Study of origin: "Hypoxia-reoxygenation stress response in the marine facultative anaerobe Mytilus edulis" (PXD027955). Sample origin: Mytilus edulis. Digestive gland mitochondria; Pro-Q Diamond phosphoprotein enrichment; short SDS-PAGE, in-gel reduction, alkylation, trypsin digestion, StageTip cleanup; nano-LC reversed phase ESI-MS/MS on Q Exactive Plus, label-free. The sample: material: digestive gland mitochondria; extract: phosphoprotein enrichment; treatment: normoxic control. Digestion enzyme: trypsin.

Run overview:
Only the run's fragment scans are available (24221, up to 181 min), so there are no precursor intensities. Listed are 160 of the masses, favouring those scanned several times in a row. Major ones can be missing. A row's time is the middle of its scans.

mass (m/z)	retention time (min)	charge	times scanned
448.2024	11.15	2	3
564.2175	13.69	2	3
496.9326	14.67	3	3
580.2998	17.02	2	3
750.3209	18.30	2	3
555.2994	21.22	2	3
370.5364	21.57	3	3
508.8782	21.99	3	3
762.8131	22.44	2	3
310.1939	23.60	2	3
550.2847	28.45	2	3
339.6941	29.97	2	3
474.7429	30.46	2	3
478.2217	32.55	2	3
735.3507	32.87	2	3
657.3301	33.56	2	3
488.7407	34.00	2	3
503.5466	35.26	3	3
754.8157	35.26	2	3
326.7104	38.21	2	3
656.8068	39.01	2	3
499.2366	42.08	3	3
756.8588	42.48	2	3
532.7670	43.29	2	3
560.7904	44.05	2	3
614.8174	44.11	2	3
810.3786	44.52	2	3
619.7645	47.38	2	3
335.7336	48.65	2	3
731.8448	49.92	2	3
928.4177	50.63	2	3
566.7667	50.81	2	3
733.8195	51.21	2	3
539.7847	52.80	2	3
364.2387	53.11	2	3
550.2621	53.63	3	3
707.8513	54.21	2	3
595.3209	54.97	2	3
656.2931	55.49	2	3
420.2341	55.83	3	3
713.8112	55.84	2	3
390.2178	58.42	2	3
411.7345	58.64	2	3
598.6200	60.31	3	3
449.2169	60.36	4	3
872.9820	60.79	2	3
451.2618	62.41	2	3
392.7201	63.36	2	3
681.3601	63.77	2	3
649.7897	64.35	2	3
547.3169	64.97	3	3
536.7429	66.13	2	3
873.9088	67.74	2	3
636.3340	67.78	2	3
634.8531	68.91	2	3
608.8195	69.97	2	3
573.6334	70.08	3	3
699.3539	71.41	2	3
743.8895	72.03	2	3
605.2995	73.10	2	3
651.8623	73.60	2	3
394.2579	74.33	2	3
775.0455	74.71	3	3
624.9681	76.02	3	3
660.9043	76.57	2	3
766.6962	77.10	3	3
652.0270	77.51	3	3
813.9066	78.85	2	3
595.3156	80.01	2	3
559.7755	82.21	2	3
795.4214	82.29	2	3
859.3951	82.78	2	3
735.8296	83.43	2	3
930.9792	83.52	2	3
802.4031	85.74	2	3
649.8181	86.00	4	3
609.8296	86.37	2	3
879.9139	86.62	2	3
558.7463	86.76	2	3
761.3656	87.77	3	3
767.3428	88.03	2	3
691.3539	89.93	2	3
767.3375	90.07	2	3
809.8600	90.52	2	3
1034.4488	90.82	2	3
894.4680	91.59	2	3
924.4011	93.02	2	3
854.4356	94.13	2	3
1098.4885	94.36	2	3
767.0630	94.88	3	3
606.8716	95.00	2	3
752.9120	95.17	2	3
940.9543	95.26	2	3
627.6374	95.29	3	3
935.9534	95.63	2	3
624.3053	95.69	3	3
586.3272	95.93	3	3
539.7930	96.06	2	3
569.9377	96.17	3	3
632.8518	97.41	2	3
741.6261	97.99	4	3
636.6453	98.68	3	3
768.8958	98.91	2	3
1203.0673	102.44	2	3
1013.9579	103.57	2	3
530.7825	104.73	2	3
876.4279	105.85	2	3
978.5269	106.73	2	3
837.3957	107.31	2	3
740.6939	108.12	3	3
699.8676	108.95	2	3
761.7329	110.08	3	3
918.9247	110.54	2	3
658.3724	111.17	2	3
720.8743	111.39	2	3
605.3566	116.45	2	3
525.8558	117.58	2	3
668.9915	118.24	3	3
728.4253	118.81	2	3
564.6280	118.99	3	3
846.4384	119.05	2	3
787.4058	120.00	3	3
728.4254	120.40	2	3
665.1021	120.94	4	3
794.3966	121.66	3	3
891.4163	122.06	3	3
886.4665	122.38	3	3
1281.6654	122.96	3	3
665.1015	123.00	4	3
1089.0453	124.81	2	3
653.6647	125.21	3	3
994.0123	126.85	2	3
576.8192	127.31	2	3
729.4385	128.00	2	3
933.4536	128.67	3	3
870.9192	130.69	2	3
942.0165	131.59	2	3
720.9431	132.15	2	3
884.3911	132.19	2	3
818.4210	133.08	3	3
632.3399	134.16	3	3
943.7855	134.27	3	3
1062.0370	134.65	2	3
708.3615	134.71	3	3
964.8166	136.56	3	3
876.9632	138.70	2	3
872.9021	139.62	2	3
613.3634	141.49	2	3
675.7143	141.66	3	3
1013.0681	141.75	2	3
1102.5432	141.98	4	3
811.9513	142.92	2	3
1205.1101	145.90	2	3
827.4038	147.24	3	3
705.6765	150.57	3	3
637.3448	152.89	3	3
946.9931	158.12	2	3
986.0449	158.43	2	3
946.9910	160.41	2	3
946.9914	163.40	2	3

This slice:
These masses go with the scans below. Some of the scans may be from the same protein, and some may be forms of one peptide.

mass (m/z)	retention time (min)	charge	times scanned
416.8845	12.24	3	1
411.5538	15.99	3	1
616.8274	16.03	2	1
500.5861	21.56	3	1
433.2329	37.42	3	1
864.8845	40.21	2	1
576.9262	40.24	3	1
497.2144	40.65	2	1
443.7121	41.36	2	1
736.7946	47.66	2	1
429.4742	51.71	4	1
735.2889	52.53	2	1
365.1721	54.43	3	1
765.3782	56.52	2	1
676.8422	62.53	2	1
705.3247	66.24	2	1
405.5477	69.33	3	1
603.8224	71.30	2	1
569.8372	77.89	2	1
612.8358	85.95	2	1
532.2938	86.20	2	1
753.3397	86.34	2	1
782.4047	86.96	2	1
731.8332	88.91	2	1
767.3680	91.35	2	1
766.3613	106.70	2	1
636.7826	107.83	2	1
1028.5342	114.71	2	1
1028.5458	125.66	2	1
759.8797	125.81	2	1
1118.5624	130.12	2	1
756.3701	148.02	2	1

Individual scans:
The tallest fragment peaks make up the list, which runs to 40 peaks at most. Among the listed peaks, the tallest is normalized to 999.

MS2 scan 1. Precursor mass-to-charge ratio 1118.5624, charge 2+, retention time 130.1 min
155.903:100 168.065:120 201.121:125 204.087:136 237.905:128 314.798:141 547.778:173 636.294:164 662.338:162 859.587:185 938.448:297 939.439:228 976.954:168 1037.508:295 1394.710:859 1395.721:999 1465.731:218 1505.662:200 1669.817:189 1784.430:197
Suggested sequence: VSLENGGNAPFIVFETADIDK [90%]
Protein: Succinate-semialdehyde dehydrogenase (MEDL_68532, A0A8S3VKT0)
Assignments: int(SL) at 201.121, y6+ at 662.338, y8+ at 938.448, b10+ at 939.439, y9+ at 1037.508, y12+ at 1394.710, y12+ isotope at 1395.721, y13+ at 1465.731

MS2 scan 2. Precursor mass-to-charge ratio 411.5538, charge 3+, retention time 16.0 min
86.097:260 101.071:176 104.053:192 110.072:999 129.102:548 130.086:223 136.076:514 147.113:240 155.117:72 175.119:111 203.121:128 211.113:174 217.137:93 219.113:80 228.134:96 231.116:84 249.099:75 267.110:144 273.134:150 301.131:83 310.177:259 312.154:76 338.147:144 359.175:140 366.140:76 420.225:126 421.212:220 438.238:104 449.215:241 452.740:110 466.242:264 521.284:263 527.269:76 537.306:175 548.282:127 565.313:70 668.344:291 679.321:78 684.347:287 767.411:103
Suggested sequence: KAEHVMVQYK [99%]
Protein: UspA domain-containing protein (MEDL_40570, A0A8S3TEA9)
Assignments: immonium Q at 101.071, immonium M at 104.053, immonium H at 110.072, y1-H2O+ at 129.102, y1-NH3+ at 130.086, immonium Y at 136.076, y1+ at 147.113, int(VM-CO) at 203.121, int(VQ) at 228.134, int(VM) at 231.116, int(EH-H2O) at 249.099, int(EH) at 267.110, y2+ at 310.177, b3-NH3+ at 312.154, int(AEH) at 338.147, int(MVQ) at 359.175, y3-H2O+ at 420.225, y3-NH3+ at 421.212, y3+ at 438.238, b4-NH3+ at 449.215, y7++ at 452.740, b4+ at 466.242, y4+ at 537.306, b5-NH3+ at 548.282, b5+ at 565.313, y5+ at 668.344, b6-NH3+ at 679.321, y6+ at 767.411

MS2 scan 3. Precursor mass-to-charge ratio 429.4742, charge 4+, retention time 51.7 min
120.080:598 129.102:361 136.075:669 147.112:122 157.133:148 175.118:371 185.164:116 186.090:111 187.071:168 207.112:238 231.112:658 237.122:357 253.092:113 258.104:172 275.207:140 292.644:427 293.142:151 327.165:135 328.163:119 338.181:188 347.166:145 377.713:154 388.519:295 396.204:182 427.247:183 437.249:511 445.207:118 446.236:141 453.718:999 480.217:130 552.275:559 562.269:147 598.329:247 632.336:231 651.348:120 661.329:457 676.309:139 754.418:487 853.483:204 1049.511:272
Suggested sequence: AYGEAGEAIVGVAHDKK [90%]
Protein: UspA domain-containing protein (MEDL_40570, A0A8S3TEA9)
Assignments: y1-H2O+ at 129.102, immonium Y at 136.075, y1+ at 147.112, a2+ at 207.112, y2+ at 275.207, y7++ at 377.713, y8++ at 427.247, y5+ at 598.329, y7+ at 754.418, y8+ at 853.483

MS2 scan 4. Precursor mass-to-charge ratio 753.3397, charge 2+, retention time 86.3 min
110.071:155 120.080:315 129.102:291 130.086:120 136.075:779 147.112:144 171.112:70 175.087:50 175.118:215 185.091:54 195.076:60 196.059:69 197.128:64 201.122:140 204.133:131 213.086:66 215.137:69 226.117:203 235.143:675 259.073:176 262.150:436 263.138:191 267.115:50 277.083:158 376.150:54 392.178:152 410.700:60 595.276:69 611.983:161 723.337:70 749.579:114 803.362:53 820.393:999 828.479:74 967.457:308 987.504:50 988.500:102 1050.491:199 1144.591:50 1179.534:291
Suggested sequence: YVEM[Oxidation]FPQFADSR [99%]
Protein: NAPA (MEDL_7155, A0A8S3Q9Q9)
Assignments: immonium F at 120.080, immonium Y at 136.075, y1+ at 175.118, int(PQ) at 226.117, a2+ at 235.143, int(EM[Oxidation]-H2O) at 259.073, y2+ at 262.150, b2+ at 263.138, int(EM[Oxidation]) at 277.083, int(VEM[Oxidation]) at 376.150, b3+ at 392.178, y7++ at 410.700, y5+ at 595.276, y6+ at 723.337, y7-NH3+ at 803.362, y7+ at 820.393, y8+ at 967.457, y9-CH4SO+ at 1050.491, y10-CH4SO+ at 1179.534

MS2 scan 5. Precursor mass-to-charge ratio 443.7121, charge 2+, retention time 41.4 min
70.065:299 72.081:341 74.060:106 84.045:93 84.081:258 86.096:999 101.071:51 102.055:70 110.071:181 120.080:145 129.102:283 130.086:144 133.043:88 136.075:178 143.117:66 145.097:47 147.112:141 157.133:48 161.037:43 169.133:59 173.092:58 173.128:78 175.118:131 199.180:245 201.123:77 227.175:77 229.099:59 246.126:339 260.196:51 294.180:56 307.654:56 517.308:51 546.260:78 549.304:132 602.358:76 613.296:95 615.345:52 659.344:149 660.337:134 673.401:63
Suggested sequence: C[Carbamidomethyl]ITAM[Oxidation]FK [98%]
Protein: PXN (MEDL_15330, A0A8S3R120)
Assignments: immonium T at 74.060, immonium K-NH3 at 84.081, immonium L/I at 86.096, immonium F at 120.080, y1-H2O+ at 129.102, y1-NH3+ at 130.086, a1+ at 133.043, y1+ at 147.112, a2+ at 246.126, y2+ at 294.180, y5-CH4SO+ at 549.304, y5+ at 613.296

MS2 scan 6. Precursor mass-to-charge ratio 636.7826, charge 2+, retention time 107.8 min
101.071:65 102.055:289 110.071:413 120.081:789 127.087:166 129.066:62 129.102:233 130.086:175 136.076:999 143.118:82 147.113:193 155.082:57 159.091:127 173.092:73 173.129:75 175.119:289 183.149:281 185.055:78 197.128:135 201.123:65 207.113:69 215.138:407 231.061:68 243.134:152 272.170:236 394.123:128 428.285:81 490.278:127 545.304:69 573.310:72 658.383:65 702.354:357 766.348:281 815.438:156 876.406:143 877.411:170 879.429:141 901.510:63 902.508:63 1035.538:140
Suggested sequence: DDYLEM[Oxidation]FAPR [99%]
Protein: PXN (MEDL_15330, A0A8S3R120)
Assignments: immonium E at 102.055, immonium F at 120.081, immonium Y at 136.076, y1+ at 175.119, int(LE-CO) at 215.138, b2+ at 231.061, int(LE) at 243.134, y2+ at 272.170, b3+ at 394.123, y4+ at 490.278, y5-CH4SO+ at 573.310, y6-CH4SO+ at 702.354, y6+ at 766.348, y7-CH4SO+ at 815.438, y7+ at 879.429

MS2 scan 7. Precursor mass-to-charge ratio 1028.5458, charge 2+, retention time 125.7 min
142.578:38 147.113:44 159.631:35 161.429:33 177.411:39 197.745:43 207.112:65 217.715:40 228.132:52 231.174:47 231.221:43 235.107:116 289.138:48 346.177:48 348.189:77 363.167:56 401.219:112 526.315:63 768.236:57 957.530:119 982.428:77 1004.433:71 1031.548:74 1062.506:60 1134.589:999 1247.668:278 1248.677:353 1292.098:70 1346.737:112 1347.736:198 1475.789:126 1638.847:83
Suggested sequence: SFIAYQVIPSFSNIQVSR [90%]
Protein: Sorting nexin (MEDL_56230, A0A8S3UJS3)
Assignments: a2+ at 207.112, int(QV) at 228.132, b2+ at 235.107, b3+ at 348.189, int(AYQ) at 363.167, b4-H2O+ at 401.219, y10+ at 1134.589, y11+ at 1247.668, y11+ isotope at 1248.677, y12+ at 1346.737

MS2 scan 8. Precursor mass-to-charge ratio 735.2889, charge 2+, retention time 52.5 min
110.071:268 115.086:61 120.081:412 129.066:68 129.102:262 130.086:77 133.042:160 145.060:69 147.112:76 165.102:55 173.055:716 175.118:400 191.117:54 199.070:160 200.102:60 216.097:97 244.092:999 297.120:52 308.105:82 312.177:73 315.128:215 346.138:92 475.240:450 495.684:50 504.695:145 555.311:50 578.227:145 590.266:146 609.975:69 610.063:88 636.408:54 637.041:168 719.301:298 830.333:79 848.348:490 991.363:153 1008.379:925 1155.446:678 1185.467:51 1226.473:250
Suggested sequence: DGAAFC[Carbamidomethyl]EEDYHR [99%]
Protein: PXN (MEDL_15330, A0A8S3R120)
Assignments: immonium H at 110.071, immonium F at 120.081, int(GA) at 129.066, immonium C(cam) at 133.042, a2+ at 145.060, b2+ at 173.055, y1+ at 175.118, int(GAA) at 200.102, a3+ at 216.097, b3+ at 244.092, b4-H2O+ at 297.120, int(FC[Carbamidomethyl]) at 308.105, y2+ at 312.177, b4+ at 315.128, y3+ at 475.240, y7-H2O++ at 495.684, y7++ at 504.695, y8++ at 578.227, y4+ at 590.266, y5+ at 719.301, y6-H2O+ at 830.333, y6+ at 848.348, y7+ at 1008.379, y8+ at 1155.446, y9+ at 1226.473

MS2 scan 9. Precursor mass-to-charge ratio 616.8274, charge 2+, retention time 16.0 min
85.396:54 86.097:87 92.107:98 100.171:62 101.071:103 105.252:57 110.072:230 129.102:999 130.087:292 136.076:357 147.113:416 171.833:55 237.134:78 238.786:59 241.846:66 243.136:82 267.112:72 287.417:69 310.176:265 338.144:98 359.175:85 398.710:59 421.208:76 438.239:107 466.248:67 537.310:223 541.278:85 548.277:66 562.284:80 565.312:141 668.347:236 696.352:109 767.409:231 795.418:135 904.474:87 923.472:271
The same neutral mass as scan 2, at another charge and at about the same time. Recurring here: that scan's b4+, b5+, y1+, y2+, y3+, y4+, y5+ and y6+.
Suggested sequence: KAEHVMVQYK [99%]
Protein: UspA domain-containing protein (MEDL_40570, A0A8S3TEA9)
Assignments: immonium Q at 101.071, immonium H at 110.072, y1-H2O+ at 129.102, y1-NH3+ at 130.087, immonium Y at 136.076, y1+ at 147.113, int(HV) at 237.134, int(EH) at 267.112, y2+ at 310.176, int(AEH) at 338.144, int(MVQ) at 359.175, y3-NH3+ at 421.208, y3+ at 438.239, b4+ at 466.248, y4+ at 537.310, b5-NH3+ at 548.277, b5+ at 565.312, y5+ at 668.347, b6+ at 696.352, y6+ at 767.409, b7+ at 795.418, y7+ at 904.474, b8+ at 923.472

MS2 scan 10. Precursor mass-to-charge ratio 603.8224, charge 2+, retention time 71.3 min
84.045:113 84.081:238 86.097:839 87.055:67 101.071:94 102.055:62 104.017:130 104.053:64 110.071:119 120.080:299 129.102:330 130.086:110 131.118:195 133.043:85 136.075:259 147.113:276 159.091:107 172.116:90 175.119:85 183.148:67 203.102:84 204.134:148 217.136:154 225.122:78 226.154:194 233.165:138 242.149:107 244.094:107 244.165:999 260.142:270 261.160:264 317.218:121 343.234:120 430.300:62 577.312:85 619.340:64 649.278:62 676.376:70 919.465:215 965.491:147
Suggested sequence: LQDEGAYLIGK [99%]
Protein: Glutamyl-tRNA(Gln) amidotransferase subunit A, mitochondrial (MEDL_17256, A0A8S3R6D2)
Assignments: immonium E-H2O at 84.045, immonium K-NH3 at 84.081, immonium L/I at 86.097, immonium Q at 101.071, immonium E at 102.055, y1-H2O+ at 129.102, y1-NH3+ at 130.086, immonium Y at 136.075, y1+ at 147.113, y2+ at 204.134, b2-NH3+ at 225.122, b2+ at 242.149, y3+ at 317.218, y4+ at 430.300, y9+ at 965.491

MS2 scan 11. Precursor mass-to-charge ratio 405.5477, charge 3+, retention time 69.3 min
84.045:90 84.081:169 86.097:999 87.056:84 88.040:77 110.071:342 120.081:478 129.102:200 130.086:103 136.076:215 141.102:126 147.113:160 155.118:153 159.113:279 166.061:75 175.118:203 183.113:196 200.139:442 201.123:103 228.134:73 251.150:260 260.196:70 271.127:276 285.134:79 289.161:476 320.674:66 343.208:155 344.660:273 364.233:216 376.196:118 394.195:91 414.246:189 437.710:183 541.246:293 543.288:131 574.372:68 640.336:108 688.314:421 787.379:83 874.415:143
Suggested sequence: NLISVFHDNR [99%]
Protein: Sorting nexin (MEDL_56230, A0A8S3UJS3)
Assignments: immonium L/I at 86.097, a1+ at 87.056, immonium D at 88.040, immonium H at 110.071, immonium F at 120.081, y1+ at 175.118, int(IS-H2O) at 183.113, a2+ at 200.139, int(IS) at 201.123, b2+ at 228.134, y4++ at 271.127, int(FH) at 285.134, y2+ at 289.161, y5++ at 344.660, y6++ at 394.195, y7++ at 437.710, y4+ at 541.246, y5+ at 688.314, y6+ at 787.379, y7+ at 874.415

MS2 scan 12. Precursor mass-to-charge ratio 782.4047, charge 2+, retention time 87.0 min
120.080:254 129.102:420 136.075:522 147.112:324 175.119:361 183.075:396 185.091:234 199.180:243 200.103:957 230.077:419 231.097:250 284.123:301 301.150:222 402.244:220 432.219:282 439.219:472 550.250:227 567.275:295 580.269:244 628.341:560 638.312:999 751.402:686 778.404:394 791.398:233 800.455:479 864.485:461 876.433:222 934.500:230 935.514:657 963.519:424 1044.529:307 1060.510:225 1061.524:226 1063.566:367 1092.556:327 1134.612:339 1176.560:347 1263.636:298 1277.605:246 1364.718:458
Suggested sequence: AQTEAQAIIAQYEK [99%]
Protein: Band 7 domain-containing protein (MEDL_65085, A0A8S3V649)
Assignments: y1-H2O+ at 129.102, immonium Y at 136.075, y1+ at 147.112, b2-NH3+ at 183.075, b2+ at 200.103, int(TE) at 231.097, b3-NH3+ at 284.123, b3+ at 301.150, y3+ at 439.219, y4-NH3+ at 550.250, y4+ at 567.275, y5+ at 638.312, y6+ at 751.402, y7+ at 864.485, y8+ at 935.514, y9+ at 1063.566, y10+ at 1134.612, y11+ at 1263.636, y12+ at 1364.718

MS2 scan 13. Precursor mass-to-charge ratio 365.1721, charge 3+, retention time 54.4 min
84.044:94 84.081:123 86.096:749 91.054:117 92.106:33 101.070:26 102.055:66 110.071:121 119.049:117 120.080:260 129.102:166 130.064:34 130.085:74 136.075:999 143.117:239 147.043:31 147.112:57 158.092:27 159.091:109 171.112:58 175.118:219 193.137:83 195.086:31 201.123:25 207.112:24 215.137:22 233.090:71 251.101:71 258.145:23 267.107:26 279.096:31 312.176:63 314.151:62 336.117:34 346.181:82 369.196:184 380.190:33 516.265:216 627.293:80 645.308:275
Suggested sequence: YDGIEFGHR [99%]
Protein: Glutamyl-tRNA(Gln) amidotransferase subunit A, mitochondrial (MEDL_17256, A0A8S3R6D2)
Assignments: immonium E-H2O at 84.044, immonium L/I at 86.096, immonium E at 102.055, immonium H at 110.071, immonium F at 120.080, immonium Y at 136.075, int(GI-CO) at 143.117, y1-NH3+ at 158.092, int(GI) at 171.112, y1+ at 175.118, int(GH) at 195.086, a2+ at 251.101, b2+ at 279.096, y2+ at 312.176, y5-H2O++ at 314.151, b3+ at 336.117, y3+ at 369.196, y4+ at 516.265, y5-H2O+ at 627.293, y5+ at 645.308

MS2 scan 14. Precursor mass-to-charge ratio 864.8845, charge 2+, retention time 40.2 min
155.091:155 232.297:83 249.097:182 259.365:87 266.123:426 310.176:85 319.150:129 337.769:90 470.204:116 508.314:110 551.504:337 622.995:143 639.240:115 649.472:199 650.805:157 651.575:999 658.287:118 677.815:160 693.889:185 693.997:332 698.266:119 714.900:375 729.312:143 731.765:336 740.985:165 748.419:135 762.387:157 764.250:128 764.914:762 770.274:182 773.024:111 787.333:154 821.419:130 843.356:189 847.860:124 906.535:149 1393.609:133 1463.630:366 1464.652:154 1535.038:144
Suggested sequence: HQAASEYVNASTC[Carbamidomethyl]YK [99%]
Protein: NAPA (MEDL_7155, A0A8S3Q9Q9)
Assignments: b2-NH3+ at 249.097, b2+ at 266.123, y2+ at 310.176, b3-H2O+ at 319.150, y3+ at 470.204, y5+ at 658.287, y6+ at 729.312, b7+ at 787.333, y7+ at 843.356, y13+ at 1463.630

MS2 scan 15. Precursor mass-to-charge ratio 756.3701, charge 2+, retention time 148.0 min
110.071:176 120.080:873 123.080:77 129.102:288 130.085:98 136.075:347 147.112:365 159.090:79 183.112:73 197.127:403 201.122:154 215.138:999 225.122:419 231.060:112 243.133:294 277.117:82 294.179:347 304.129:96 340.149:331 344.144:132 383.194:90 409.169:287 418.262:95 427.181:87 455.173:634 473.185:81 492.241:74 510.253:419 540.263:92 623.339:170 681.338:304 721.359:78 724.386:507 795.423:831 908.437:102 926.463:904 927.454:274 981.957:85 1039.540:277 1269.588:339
Suggested sequence: ELDDLMATLSEFK [99%]
Protein: PXN (MEDL_15330, A0A8S3R120)
Assignments: immonium F at 120.080, y1-H2O+ at 129.102, y1-NH3+ at 130.085, y1+ at 147.112, int(LS-H2O) at 183.112, int(LS) at 201.122, a2+ at 215.138, b2-H2O+ at 225.122, int(DD) at 231.060, b2+ at 243.133, int(EF) at 277.117, y2+ at 294.179, int(MAT) at 304.129, b3-H2O+ at 340.149, int(LDD) at 344.144, b4-H2O+ at 455.173, b4+ at 473.185, y4-H2O+ at 492.241, y4+ at 510.253, y5+ at 623.339, y6+ at 724.386, y7+ at 795.423, y8-H2O+ at 908.437, y8+ at 926.463, y9+ at 1039.540, y11+ at 1269.588

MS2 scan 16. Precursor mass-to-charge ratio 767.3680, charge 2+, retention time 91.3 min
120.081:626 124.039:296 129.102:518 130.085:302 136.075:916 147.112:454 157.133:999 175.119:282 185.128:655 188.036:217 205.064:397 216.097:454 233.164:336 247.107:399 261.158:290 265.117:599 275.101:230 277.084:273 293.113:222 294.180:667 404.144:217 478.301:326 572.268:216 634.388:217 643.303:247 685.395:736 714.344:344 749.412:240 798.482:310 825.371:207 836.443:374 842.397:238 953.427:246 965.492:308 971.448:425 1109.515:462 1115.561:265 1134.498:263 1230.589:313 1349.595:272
Suggested sequence: AITNYEQAADYFK [99%]
Protein: NAPA (MEDL_7155, A0A8S3Q9Q9)
Assignments: immonium F at 120.081, y1-H2O+ at 129.102, y1-NH3+ at 130.085, immonium Y at 136.075, y1+ at 147.112, a2+ at 157.133, b2+ at 185.128, int(TN) at 216.097, y2+ at 294.180, y4+ at 572.268, y5+ at 643.303, y6+ at 714.344, y7-NH3+ at 825.371, y7+ at 842.397, y8-H2O+ at 953.427, y8+ at 971.448, y9+ at 1134.498, y11+ at 1349.595
Probably mixed in: EYEM[Oxidation]ESDGVALFK/2 at m/z 767.34, with b2+ at 293.113, y4+ at 478.301, y6+ at 634.388, y7+ at 749.412, y8+ at 836.443, y9+ at 965.492

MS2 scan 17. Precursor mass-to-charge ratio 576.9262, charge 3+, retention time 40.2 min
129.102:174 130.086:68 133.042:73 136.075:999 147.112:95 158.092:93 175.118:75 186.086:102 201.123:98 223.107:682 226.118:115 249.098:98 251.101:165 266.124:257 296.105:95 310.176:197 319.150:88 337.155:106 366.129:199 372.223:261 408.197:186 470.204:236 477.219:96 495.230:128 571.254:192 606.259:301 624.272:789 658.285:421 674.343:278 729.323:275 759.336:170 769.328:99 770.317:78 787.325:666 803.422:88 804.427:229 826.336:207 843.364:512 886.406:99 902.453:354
Same neutral mass as scan 14, at another charge and at about the same time. Shared peaks include scan 14's b2+, y2+, y3+, y5+, y6+ and y7+.
Suggested sequence: HQAASEYVNASTC[Carbamidomethyl]YK [99%]
Protein: NAPA (MEDL_7155, A0A8S3Q9Q9)
Assignments: y1-H2O+ at 129.102, y1-NH3+ at 130.086, immonium C(cam) at 133.042, immonium Y at 136.075, y1+ at 147.112, int(NA-CO) at 158.092, int(NA) at 186.086, b2-NH3+ at 249.098, b2+ at 266.124, y2+ at 310.176, b3-H2O+ at 319.150, b4+ at 408.197, y3+ at 470.204, b5-H2O+ at 477.219, b5+ at 495.230, y4+ at 571.254, b6-H2O+ at 606.259, b6+ at 624.272, y5+ at 658.285, y6+ at 729.323, b7-H2O+ at 769.328, b7-NH3+ at 770.317, y7-NH3+ at 826.336, y7+ at 843.364, b8+ at 886.406

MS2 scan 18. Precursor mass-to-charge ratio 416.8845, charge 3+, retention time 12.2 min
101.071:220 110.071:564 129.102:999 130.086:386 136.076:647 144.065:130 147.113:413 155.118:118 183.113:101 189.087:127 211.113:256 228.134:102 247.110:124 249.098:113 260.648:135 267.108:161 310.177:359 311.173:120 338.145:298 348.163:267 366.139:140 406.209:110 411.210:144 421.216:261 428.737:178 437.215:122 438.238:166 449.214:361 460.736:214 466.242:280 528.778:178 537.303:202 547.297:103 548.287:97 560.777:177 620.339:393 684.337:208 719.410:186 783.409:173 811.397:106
Compared with scan 9, this peptide measures about 15.99 Da heavier. The peaks in common include scan 9's b4+, y1+, y2+, y3+ and y4+. Moved by the same mass: scan 9's y5+ to 684.337, y6+ to 783.409.
Suggested sequence: KAEHVM[Oxidation]VQYK [99%]
Protein: UspA domain-containing protein (MEDL_40570, A0A8S3TEA9)
Assignments: immonium Q at 101.071, immonium H at 110.071, y1-H2O+ at 129.102, y1-NH3+ at 130.086, immonium Y at 136.076, y1+ at 147.113, b2-NH3+ at 183.113, int(VQ) at 228.134, int(VM[Oxidation]) at 247.110, int(EH-H2O) at 249.098, int(EH) at 267.108, y2+ at 310.177, b3-H2O+ at 311.173, int(AEH) at 338.145, b6-NH3++ at 348.163, b7++ at 406.209, p-NH3+++ at 411.210, y7-CH4SO++ at 428.737, int(AEHV) at 437.215, y3+ at 438.238, b4-NH3+ at 449.214, y7++ at 460.736, b4+ at 466.242, y9-CH4SO++ at 528.778, y4+ at 537.303, b5-H2O+ at 547.297, b5-NH3+ at 548.287, y9++ at 560.777, y5-CH4SO+ at 620.339, y5+ at 684.337, y6-CH4SO+ at 719.410, y6+ at 783.409

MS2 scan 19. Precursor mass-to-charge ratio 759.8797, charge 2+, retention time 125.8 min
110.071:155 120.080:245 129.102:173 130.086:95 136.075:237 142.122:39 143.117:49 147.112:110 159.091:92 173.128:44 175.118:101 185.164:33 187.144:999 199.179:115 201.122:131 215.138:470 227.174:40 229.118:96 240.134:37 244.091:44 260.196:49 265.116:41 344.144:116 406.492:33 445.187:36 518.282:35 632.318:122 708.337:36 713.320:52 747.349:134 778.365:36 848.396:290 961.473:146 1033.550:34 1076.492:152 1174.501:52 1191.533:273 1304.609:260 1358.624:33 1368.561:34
Suggested sequence: TLLDDLTDNEELK [99%]
Protein: RETSAT (MEDL_20503, A0A8S3RM98)
Assignments: y1-H2O+ at 129.102, y1-NH3+ at 130.086, y1+ at 147.112, a2+ at 187.144, int(LL-CO) at 199.179, int(LD-CO) at 201.122, b2+ at 215.138, int(LL) at 227.174, int(LD) at 229.118, int(NE) at 244.091, y2+ at 260.196, int(LDD) at 344.144, y4+ at 518.282, y5+ at 632.318, y6+ at 747.349, y7+ at 848.396, y8+ at 961.473, y10-NH3+ at 1174.501, y10+ at 1191.533, y11+ at 1304.609

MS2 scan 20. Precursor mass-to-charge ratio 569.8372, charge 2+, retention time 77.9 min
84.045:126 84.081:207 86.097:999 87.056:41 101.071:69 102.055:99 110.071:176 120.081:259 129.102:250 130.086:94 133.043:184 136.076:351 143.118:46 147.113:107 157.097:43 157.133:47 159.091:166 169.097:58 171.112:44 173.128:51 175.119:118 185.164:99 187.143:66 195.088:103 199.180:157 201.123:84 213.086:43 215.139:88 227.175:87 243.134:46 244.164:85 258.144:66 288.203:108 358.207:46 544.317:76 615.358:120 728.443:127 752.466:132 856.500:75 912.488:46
Suggested sequence: LLC[Carbamidomethyl]PAILNPK [99%]
Protein: RASA1 (MEDL_58062, A0A8S3UQZ3)
Assignments: immonium K-NH3 at 84.081, immonium L/I at 86.097, immonium N at 87.056, y1-H2O+ at 129.102, y1-NH3+ at 130.086, immonium C(cam) at 133.043, y1+ at 147.113, a2+ at 199.180, b2+ at 227.175, y2+ at 244.164, y3+ at 358.207, y7+ at 752.466, y8+ at 912.488

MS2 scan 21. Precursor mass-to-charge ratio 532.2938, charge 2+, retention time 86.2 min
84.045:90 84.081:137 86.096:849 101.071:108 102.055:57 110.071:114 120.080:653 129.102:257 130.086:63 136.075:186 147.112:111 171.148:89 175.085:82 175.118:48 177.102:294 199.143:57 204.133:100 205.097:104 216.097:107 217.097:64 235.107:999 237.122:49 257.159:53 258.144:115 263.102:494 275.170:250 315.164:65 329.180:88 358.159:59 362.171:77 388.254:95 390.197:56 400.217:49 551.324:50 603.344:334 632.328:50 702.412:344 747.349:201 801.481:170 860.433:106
Suggested sequence: DFVVSQLAGK [99%]
Protein: Large ribosomal subunit protein mL44 (MEDL_56896, A0A8S3UUI2)
Assignments: immonium Q-NH3 at 84.045, immonium K-NH3 at 84.081, immonium L/I at 86.096, immonium Q at 101.071, immonium F at 120.080, y1-H2O+ at 129.102, y1-NH3+ at 130.086, y1+ at 147.112, int(VV-CO) at 171.148, int(VV) at 199.143, y2+ at 204.133, int(SQ) at 216.097, a2+ at 235.107, y3-H2O+ at 257.159, y3-NH3+ at 258.144, b2+ at 263.102, y3+ at 275.170, int(VSQ) at 315.164, int(SQL) at 329.180, b3+ at 362.171, y4+ at 388.254, int(SQLA) at 400.217, y6+ at 603.344, y7+ at 702.412, y8+ at 801.481

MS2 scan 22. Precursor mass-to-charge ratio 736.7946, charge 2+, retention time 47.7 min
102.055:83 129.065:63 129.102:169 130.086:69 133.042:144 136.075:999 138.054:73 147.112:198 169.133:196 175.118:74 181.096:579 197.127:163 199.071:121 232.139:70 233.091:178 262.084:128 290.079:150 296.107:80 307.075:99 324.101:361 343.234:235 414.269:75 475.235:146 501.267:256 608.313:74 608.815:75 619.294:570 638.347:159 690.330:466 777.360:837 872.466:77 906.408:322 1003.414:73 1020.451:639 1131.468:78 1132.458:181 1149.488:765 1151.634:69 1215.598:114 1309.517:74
Suggested sequence: YC[Carbamidomethyl]ENESAGSGWGR [99%]
Protein: TROVE2 (MEDL_36959, A0A8S3ST50)
Assignments: immonium E at 102.055, int(AG) at 129.065, immonium C(cam) at 133.042, immonium Y at 136.075, y1+ at 175.118, y2+ at 232.139, int(C[Carbamidomethyl]E-CO) at 262.084, int(C[Carbamidomethyl]E) at 290.079, a2+ at 296.107, b2+ at 324.101, y4+ at 475.235, y6+ at 619.294, y7+ at 690.330, y8+ at 777.360, y9+ at 906.408, y10-NH3+ at 1003.414, y10+ at 1020.451, y11-H2O+ at 1131.468, y11-NH3+ at 1132.458, y11+ at 1149.488, y12+ at 1309.517

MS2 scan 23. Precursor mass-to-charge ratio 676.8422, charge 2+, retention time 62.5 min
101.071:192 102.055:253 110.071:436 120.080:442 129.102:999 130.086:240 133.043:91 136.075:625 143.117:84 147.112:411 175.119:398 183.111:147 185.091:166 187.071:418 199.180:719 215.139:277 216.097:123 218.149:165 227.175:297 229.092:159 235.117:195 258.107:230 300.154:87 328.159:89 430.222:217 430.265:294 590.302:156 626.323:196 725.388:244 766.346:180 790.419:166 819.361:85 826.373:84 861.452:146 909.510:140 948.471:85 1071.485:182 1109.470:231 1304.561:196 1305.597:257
Suggested sequence: GEAGEAIVGVAHDK [90%]
Protein: UspA domain-containing protein (MEDL_40570, A0A8S3TEA9)
Assignments: immonium E at 102.055, immonium H at 110.071, y1-H2O+ at 129.102, y1-NH3+ at 130.086, y1+ at 147.112, b2+ at 187.071, b3+ at 258.107, y6+ at 626.323, y7+ at 725.388, y9+ at 909.510

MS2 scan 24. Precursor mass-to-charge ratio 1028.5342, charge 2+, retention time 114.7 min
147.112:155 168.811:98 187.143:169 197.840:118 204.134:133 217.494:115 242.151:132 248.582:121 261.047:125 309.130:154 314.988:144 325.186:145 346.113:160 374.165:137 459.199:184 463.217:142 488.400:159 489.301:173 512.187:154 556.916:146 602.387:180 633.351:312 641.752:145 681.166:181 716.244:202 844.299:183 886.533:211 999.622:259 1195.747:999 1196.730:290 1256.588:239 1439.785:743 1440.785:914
Suggested sequence: GLC[Carbamidomethyl]GAC[Carbamidomethyl]NQPVIGQVITALGK [90%]
Protein: PXN (MEDL_15330, A0A8S3R120)
Assignments: y1+ at 147.112, y2+ at 204.134, int(ALG) at 242.151, int(QPV) at 325.186, b5+ at 459.199, y5+ at 489.301, y6+ at 602.387, b7-NH3+ at 716.244, b8-NH3+ at 844.299, y9+ at 886.533, y10+ at 999.622, y12+ at 1195.747

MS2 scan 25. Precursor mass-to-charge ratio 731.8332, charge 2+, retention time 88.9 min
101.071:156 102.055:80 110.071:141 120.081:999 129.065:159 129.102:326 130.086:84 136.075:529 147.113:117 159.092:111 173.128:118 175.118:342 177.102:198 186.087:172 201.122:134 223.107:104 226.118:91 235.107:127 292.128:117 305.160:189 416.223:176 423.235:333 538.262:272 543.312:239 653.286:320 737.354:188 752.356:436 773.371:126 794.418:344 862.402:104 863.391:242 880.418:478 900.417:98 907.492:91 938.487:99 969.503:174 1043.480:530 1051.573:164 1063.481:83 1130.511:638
Suggested sequence: AGGFSYQVDDFTR [99%]
Protein: TROVE2 (MEDL_36959, A0A8S3ST50)
Assignments: a2+ at 101.071, immonium F at 120.081, b2+ at 129.065, immonium Y at 136.075, y1+ at 175.118, b3+ at 186.087, int(FS) at 235.107, int(YQ) at 292.128, y3+ at 423.235, y4+ at 538.262, y5+ at 653.286, y6+ at 752.356, y7-H2O+ at 862.402, y7-NH3+ at 863.391, y7+ at 880.418, y8+ at 1043.480, y9+ at 1130.511

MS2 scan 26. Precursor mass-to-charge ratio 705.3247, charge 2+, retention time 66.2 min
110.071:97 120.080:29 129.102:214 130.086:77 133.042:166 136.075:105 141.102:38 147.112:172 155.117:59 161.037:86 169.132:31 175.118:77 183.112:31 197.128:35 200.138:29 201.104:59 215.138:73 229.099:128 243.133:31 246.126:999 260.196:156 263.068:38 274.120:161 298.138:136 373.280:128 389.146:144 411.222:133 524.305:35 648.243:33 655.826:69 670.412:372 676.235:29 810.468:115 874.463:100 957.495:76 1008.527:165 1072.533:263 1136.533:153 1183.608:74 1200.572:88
Suggested sequence: C[Carbamidomethyl]IDM[Oxidation]GM[Oxidation]PAEILK [99%]
Protein: UspA domain-containing protein (MEDL_40570, A0A8S3TEA9)
Assignments: y1-H2O+ at 129.102, y1-NH3+ at 130.086, a1+ at 133.042, y1+ at 147.112, int(EI-CO) at 215.138, int(EI) at 243.133, a2+ at 246.126, y2+ at 260.196, int(DM[Oxidation]) at 263.068, b2+ at 274.120, int(PAE) at 298.138, y3+ at 373.280, b3+ at 389.146, int(PAEI) at 411.222, int(PAEIL) at 524.305, y6+ at 670.412, b6-CH4SO+ at 676.235, y8-CH4SO+ at 810.468, y8+ at 874.463, y10-CH4SO+ at 1072.533, y10+ at 1136.533

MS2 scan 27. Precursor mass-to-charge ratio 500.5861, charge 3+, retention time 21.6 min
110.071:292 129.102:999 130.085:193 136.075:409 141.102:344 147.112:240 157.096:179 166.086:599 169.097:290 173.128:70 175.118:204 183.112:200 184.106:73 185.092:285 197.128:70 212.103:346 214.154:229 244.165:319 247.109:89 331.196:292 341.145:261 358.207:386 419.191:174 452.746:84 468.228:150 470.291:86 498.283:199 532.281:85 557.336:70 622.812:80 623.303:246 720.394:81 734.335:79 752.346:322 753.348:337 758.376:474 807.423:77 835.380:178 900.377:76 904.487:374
Suggested sequence: APSPNEPSYAKPNK [99%]
Protein: PXN (MEDL_15330, A0A8S3R120)
Assignments: y1-H2O+ at 129.102, y1-NH3+ at 130.085, immonium Y at 136.075, a2+ at 141.102, y1+ at 147.112, b2+ at 169.097, int(PNE) at 341.145, y3+ at 358.207, int(PSYA) at 419.191, y8++ at 452.746, y5+ at 557.336, y11++ at 622.812, y6+ at 720.394, y7+ at 807.423, y8+ at 904.487

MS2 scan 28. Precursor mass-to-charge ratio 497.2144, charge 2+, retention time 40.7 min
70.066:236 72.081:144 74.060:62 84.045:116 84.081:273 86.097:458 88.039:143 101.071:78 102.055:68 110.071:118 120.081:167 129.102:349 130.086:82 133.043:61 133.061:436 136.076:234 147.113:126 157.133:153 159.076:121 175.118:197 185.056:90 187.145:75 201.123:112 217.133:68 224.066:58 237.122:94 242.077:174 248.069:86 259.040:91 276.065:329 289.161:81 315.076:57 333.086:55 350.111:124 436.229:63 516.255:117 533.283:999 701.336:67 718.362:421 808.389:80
Suggested sequence: DC[Carbamidomethyl]GQPFGGR [99%]
Protein: PXN (MEDL_15330, A0A8S3R120)
Assignments: immonium P at 70.066, immonium Q-NH3 at 84.045, a1+ at 88.039, immonium Q at 101.071, immonium F at 120.081, immonium C(cam) at 133.043, y1+ at 175.118, a2+ at 248.069, b2+ at 276.065, y3+ at 289.161, b3-H2O+ at 315.076, b3+ at 333.086, y4+ at 436.229, y5-NH3+ at 516.255, y5+ at 533.283, y7-NH3+ at 701.336, y7+ at 718.362

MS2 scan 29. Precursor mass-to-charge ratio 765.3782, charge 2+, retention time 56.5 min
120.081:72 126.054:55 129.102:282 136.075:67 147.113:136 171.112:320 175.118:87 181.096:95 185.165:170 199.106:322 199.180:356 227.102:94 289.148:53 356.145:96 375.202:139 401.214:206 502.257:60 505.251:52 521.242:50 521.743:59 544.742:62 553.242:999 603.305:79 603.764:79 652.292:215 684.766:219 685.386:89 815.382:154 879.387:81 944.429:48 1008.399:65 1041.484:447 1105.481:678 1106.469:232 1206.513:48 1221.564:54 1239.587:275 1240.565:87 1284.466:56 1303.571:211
Suggested sequence: LIPTPEEM[Oxidation]TTPER [99%]
Protein: Uncharacterized protein (MEDL_37402, A0A8S3SRC3)
Assignments: int(PT-CO) at 171.112, y1+ at 175.118, int(PT-H2O) at 181.096, int(PT) at 199.106, a2+ at 199.180, int(PE) at 227.102, int(PEE) at 356.145, y3+ at 401.214, y4+ at 502.257, y9-CH4SO++ at 521.242, y9-CH4SO++ isotope at 521.743, y9++ at 553.242, y5+ at 603.305, y10++ at 603.764, y11++ at 652.292, y7-CH4SO+ at 815.382, y7+ at 879.387, y8-CH4SO+ at 944.429, y9-CH4SO+ at 1041.484, y9+ at 1105.481, y10+ at 1206.513, y11+ at 1303.571

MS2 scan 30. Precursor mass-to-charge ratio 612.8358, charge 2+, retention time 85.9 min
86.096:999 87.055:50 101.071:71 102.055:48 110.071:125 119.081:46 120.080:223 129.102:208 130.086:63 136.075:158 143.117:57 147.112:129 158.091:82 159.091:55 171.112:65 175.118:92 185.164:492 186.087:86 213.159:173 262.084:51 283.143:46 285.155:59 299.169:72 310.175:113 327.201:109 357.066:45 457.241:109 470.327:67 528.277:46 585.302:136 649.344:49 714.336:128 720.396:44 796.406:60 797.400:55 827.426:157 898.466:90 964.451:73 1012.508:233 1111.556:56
Suggested sequence: IVNALEGAFYK [99%]
Protein: TROVE2 (MEDL_36959, A0A8S3ST50)
Assignments: immonium L/I at 86.096, immonium N at 87.055, immonium E at 102.055, immonium F at 120.080, y1-H2O+ at 129.102, y1-NH3+ at 130.086, immonium Y at 136.075, y1+ at 147.112, int(NA-CO) at 158.091, a2+ at 185.164, int(NA) at 186.087, b2+ at 213.159, int(VNA) at 285.155, int(NAL) at 299.169, y2+ at 310.175, b3+ at 327.201, y3+ at 457.241, y4+ at 528.277, y5+ at 585.302, y6+ at 714.336, y7+ at 827.426, y8+ at 898.466, y9+ at 1012.508, y10+ at 1111.556

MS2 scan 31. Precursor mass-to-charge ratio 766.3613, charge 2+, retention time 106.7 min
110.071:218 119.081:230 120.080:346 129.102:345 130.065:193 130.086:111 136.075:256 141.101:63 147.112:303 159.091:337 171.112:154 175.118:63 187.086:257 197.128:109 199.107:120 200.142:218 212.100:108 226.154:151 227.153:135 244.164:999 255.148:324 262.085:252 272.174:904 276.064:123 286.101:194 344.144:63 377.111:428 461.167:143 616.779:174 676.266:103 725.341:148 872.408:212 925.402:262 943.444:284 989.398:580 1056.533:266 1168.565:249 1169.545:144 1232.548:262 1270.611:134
Suggested sequence: TC[Carbamidomethyl]DVLAFSENFTK [99%]
Protein: TROVE2 (MEDL_36959, A0A8S3ST50)
Assignments: immonium F at 120.080, y1-H2O+ at 129.102, y1-NH3+ at 130.086, y1+ at 147.112, b2+ at 262.085, b3+ at 377.111, y6+ at 725.341, y7+ at 872.408, y8+ at 943.444, y9+ at 1056.533, y11+ at 1270.611

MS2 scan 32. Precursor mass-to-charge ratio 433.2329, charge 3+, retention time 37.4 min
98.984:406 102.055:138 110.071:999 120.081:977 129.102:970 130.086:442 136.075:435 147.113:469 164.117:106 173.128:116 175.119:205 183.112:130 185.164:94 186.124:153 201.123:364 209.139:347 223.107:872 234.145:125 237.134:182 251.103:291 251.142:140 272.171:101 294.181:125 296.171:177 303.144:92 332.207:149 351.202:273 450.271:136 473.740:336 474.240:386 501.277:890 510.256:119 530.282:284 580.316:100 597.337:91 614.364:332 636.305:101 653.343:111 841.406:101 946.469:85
Suggested sequence: KAEKDEFVGFK [99%]
Protein: Sorting nexin (MEDL_56230, A0A8S3UJS3)
Assignments: immonium E at 102.055, immonium F at 120.081, y1-H2O+ at 129.102, y1-NH3+ at 130.086, y1+ at 147.113, b2-NH3+ at 183.112, y2+ at 294.181, y3+ at 351.202, y4+ at 450.271, b8++ at 474.240, y5-NH3+ at 580.316, y5+ at 597.337, y7+ at 841.406

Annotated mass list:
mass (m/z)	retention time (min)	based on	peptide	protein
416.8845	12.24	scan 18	KAEHVM[Oxidation]VQYK	UspA domain-containing protein (A0A8S3TEA9)
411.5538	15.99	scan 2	KAEHVMVQYK	UspA domain-containing protein (A0A8S3TEA9)
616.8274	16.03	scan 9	KAEHVMVQYK	UspA domain-containing protein (A0A8S3TEA9)
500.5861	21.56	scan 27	APSPNEPSYAKPNK	PXN (A0A8S3R120)
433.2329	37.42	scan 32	KAEKDEFVGFK	Sorting nexin (A0A8S3UJS3)
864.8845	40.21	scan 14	HQAASEYVNASTC[Carbamidomethyl]YK	NAPA (A0A8S3Q9Q9)
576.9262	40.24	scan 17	HQAASEYVNASTC[Carbamidomethyl]YK	NAPA (A0A8S3Q9Q9)
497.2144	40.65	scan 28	DC[Carbamidomethyl]GQPFGGR	PXN (A0A8S3R120)
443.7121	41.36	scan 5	C[Carbamidomethyl]ITAM[Oxidation]FK	PXN (A0A8S3R120)
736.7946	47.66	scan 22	YC[Carbamidomethyl]ENESAGSGWGR	TROVE2 (A0A8S3ST50)
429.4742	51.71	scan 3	AYGEAGEAIVGVAHDKK	UspA domain-containing protein (A0A8S3TEA9)
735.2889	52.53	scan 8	DGAAFC[Carbamidomethyl]EEDYHR	PXN (A0A8S3R120)
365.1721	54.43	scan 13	YDGIEFGHR	Glutamyl-tRNA(Gln) amidotransferase subunit A, mitochondrial (A0A8S3R6D2)
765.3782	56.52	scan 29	LIPTPEEM[Oxidation]TTPER	Uncharacterized protein (A0A8S3SRC3)
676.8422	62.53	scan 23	GEAGEAIVGVAHDK	UspA domain-containing protein (A0A8S3TEA9)
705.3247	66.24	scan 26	C[Carbamidomethyl]IDM[Oxidation]GM[Oxidation]PAEILK	UspA domain-containing protein (A0A8S3TEA9)
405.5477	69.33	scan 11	NLISVFHDNR	Sorting nexin (A0A8S3UJS3)
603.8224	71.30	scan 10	LQDEGAYLIGK	Glutamyl-tRNA(Gln) amidotransferase subunit A, mitochondrial (A0A8S3R6D2)
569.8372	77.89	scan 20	LLC[Carbamidomethyl]PAILNPK	RASA1 (A0A8S3UQZ3)
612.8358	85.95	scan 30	IVNALEGAFYK	TROVE2 (A0A8S3ST50)
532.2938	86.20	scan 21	DFVVSQLAGK	Large ribosomal subunit protein mL44 (A0A8S3UUI2)
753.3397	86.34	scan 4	YVEM[Oxidation]FPQFADSR	NAPA (A0A8S3Q9Q9)
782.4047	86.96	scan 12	AQTEAQAIIAQYEK	Band 7 domain-containing protein (A0A8S3V649)
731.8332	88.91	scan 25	AGGFSYQVDDFTR	TROVE2 (A0A8S3ST50)
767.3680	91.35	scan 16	AITNYEQAADYFK	NAPA (A0A8S3Q9Q9)
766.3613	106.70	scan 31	TC[Carbamidomethyl]DVLAFSENFTK	TROVE2 (A0A8S3ST50)
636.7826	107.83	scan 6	DDYLEM[Oxidation]FAPR	PXN (A0A8S3R120)
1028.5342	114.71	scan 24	GLC[Carbamidomethyl]GAC[Carbamidomethyl]NQPVIGQVITALGK	PXN (A0A8S3R120)
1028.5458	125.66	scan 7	SFIAYQVIPSFSNIQVSR	Sorting nexin (A0A8S3UJS3)
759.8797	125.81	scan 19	TLLDDLTDNEELK	RETSAT (A0A8S3RM98)
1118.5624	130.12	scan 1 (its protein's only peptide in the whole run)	VSLENGGNAPFIVFETADIDK	Succinate-semialdehyde dehydrogenase (A0A8S3VKT0) (rests on one peptide)
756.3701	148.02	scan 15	ELDDLMATLSEFK	PXN (A0A8S3R120)

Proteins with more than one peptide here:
- Scans 2, 3, 9, 18, 23 and 26: 4 peptides of UspA domain-containing protein (MEDL_40570, A0A8S3TEA9). These scans cover residues 77-86 and 89-117 of its 157 residues.
- Scans 4, 14, 16 and 17: 3 peptides of NAPA (MEDL_7155, A0A8S3Q9Q9). These scans cover residues 74-88, 136-148 and 223-234 of its 288 residues.
- Scans 5, 6, 8, 15, 24, 27 and 28: 7 peptides of PXN (MEDL_15330, A0A8S3R120). These scans cover residues 102-114, 125-138, 187-206, 231-242, 297-306, 335-343 and 377-383 of its 422 residues.
- Scans 7, 11 and 32: 3 peptides of Sorting nexin (MEDL_56230, A0A8S3UJS3). These scans cover residues 253-270, 352-362 and 399-408 of its 579 residues.
- Scans 10 and 13: 2 peptides of Glutamyl-tRNA(Gln) amidotransferase subunit A, mitochondrial (MEDL_17256, A0A8S3R6D2). These scans cover residues 110-120 and 352-360 of its 522 residues.
- Scans 22, 25, 30 and 31: 4 peptides of TROVE2 (MEDL_36959, A0A8S3ST50). These scans cover residues 28-40, 139-151, 362-372 and 423-435 of its 553 residues.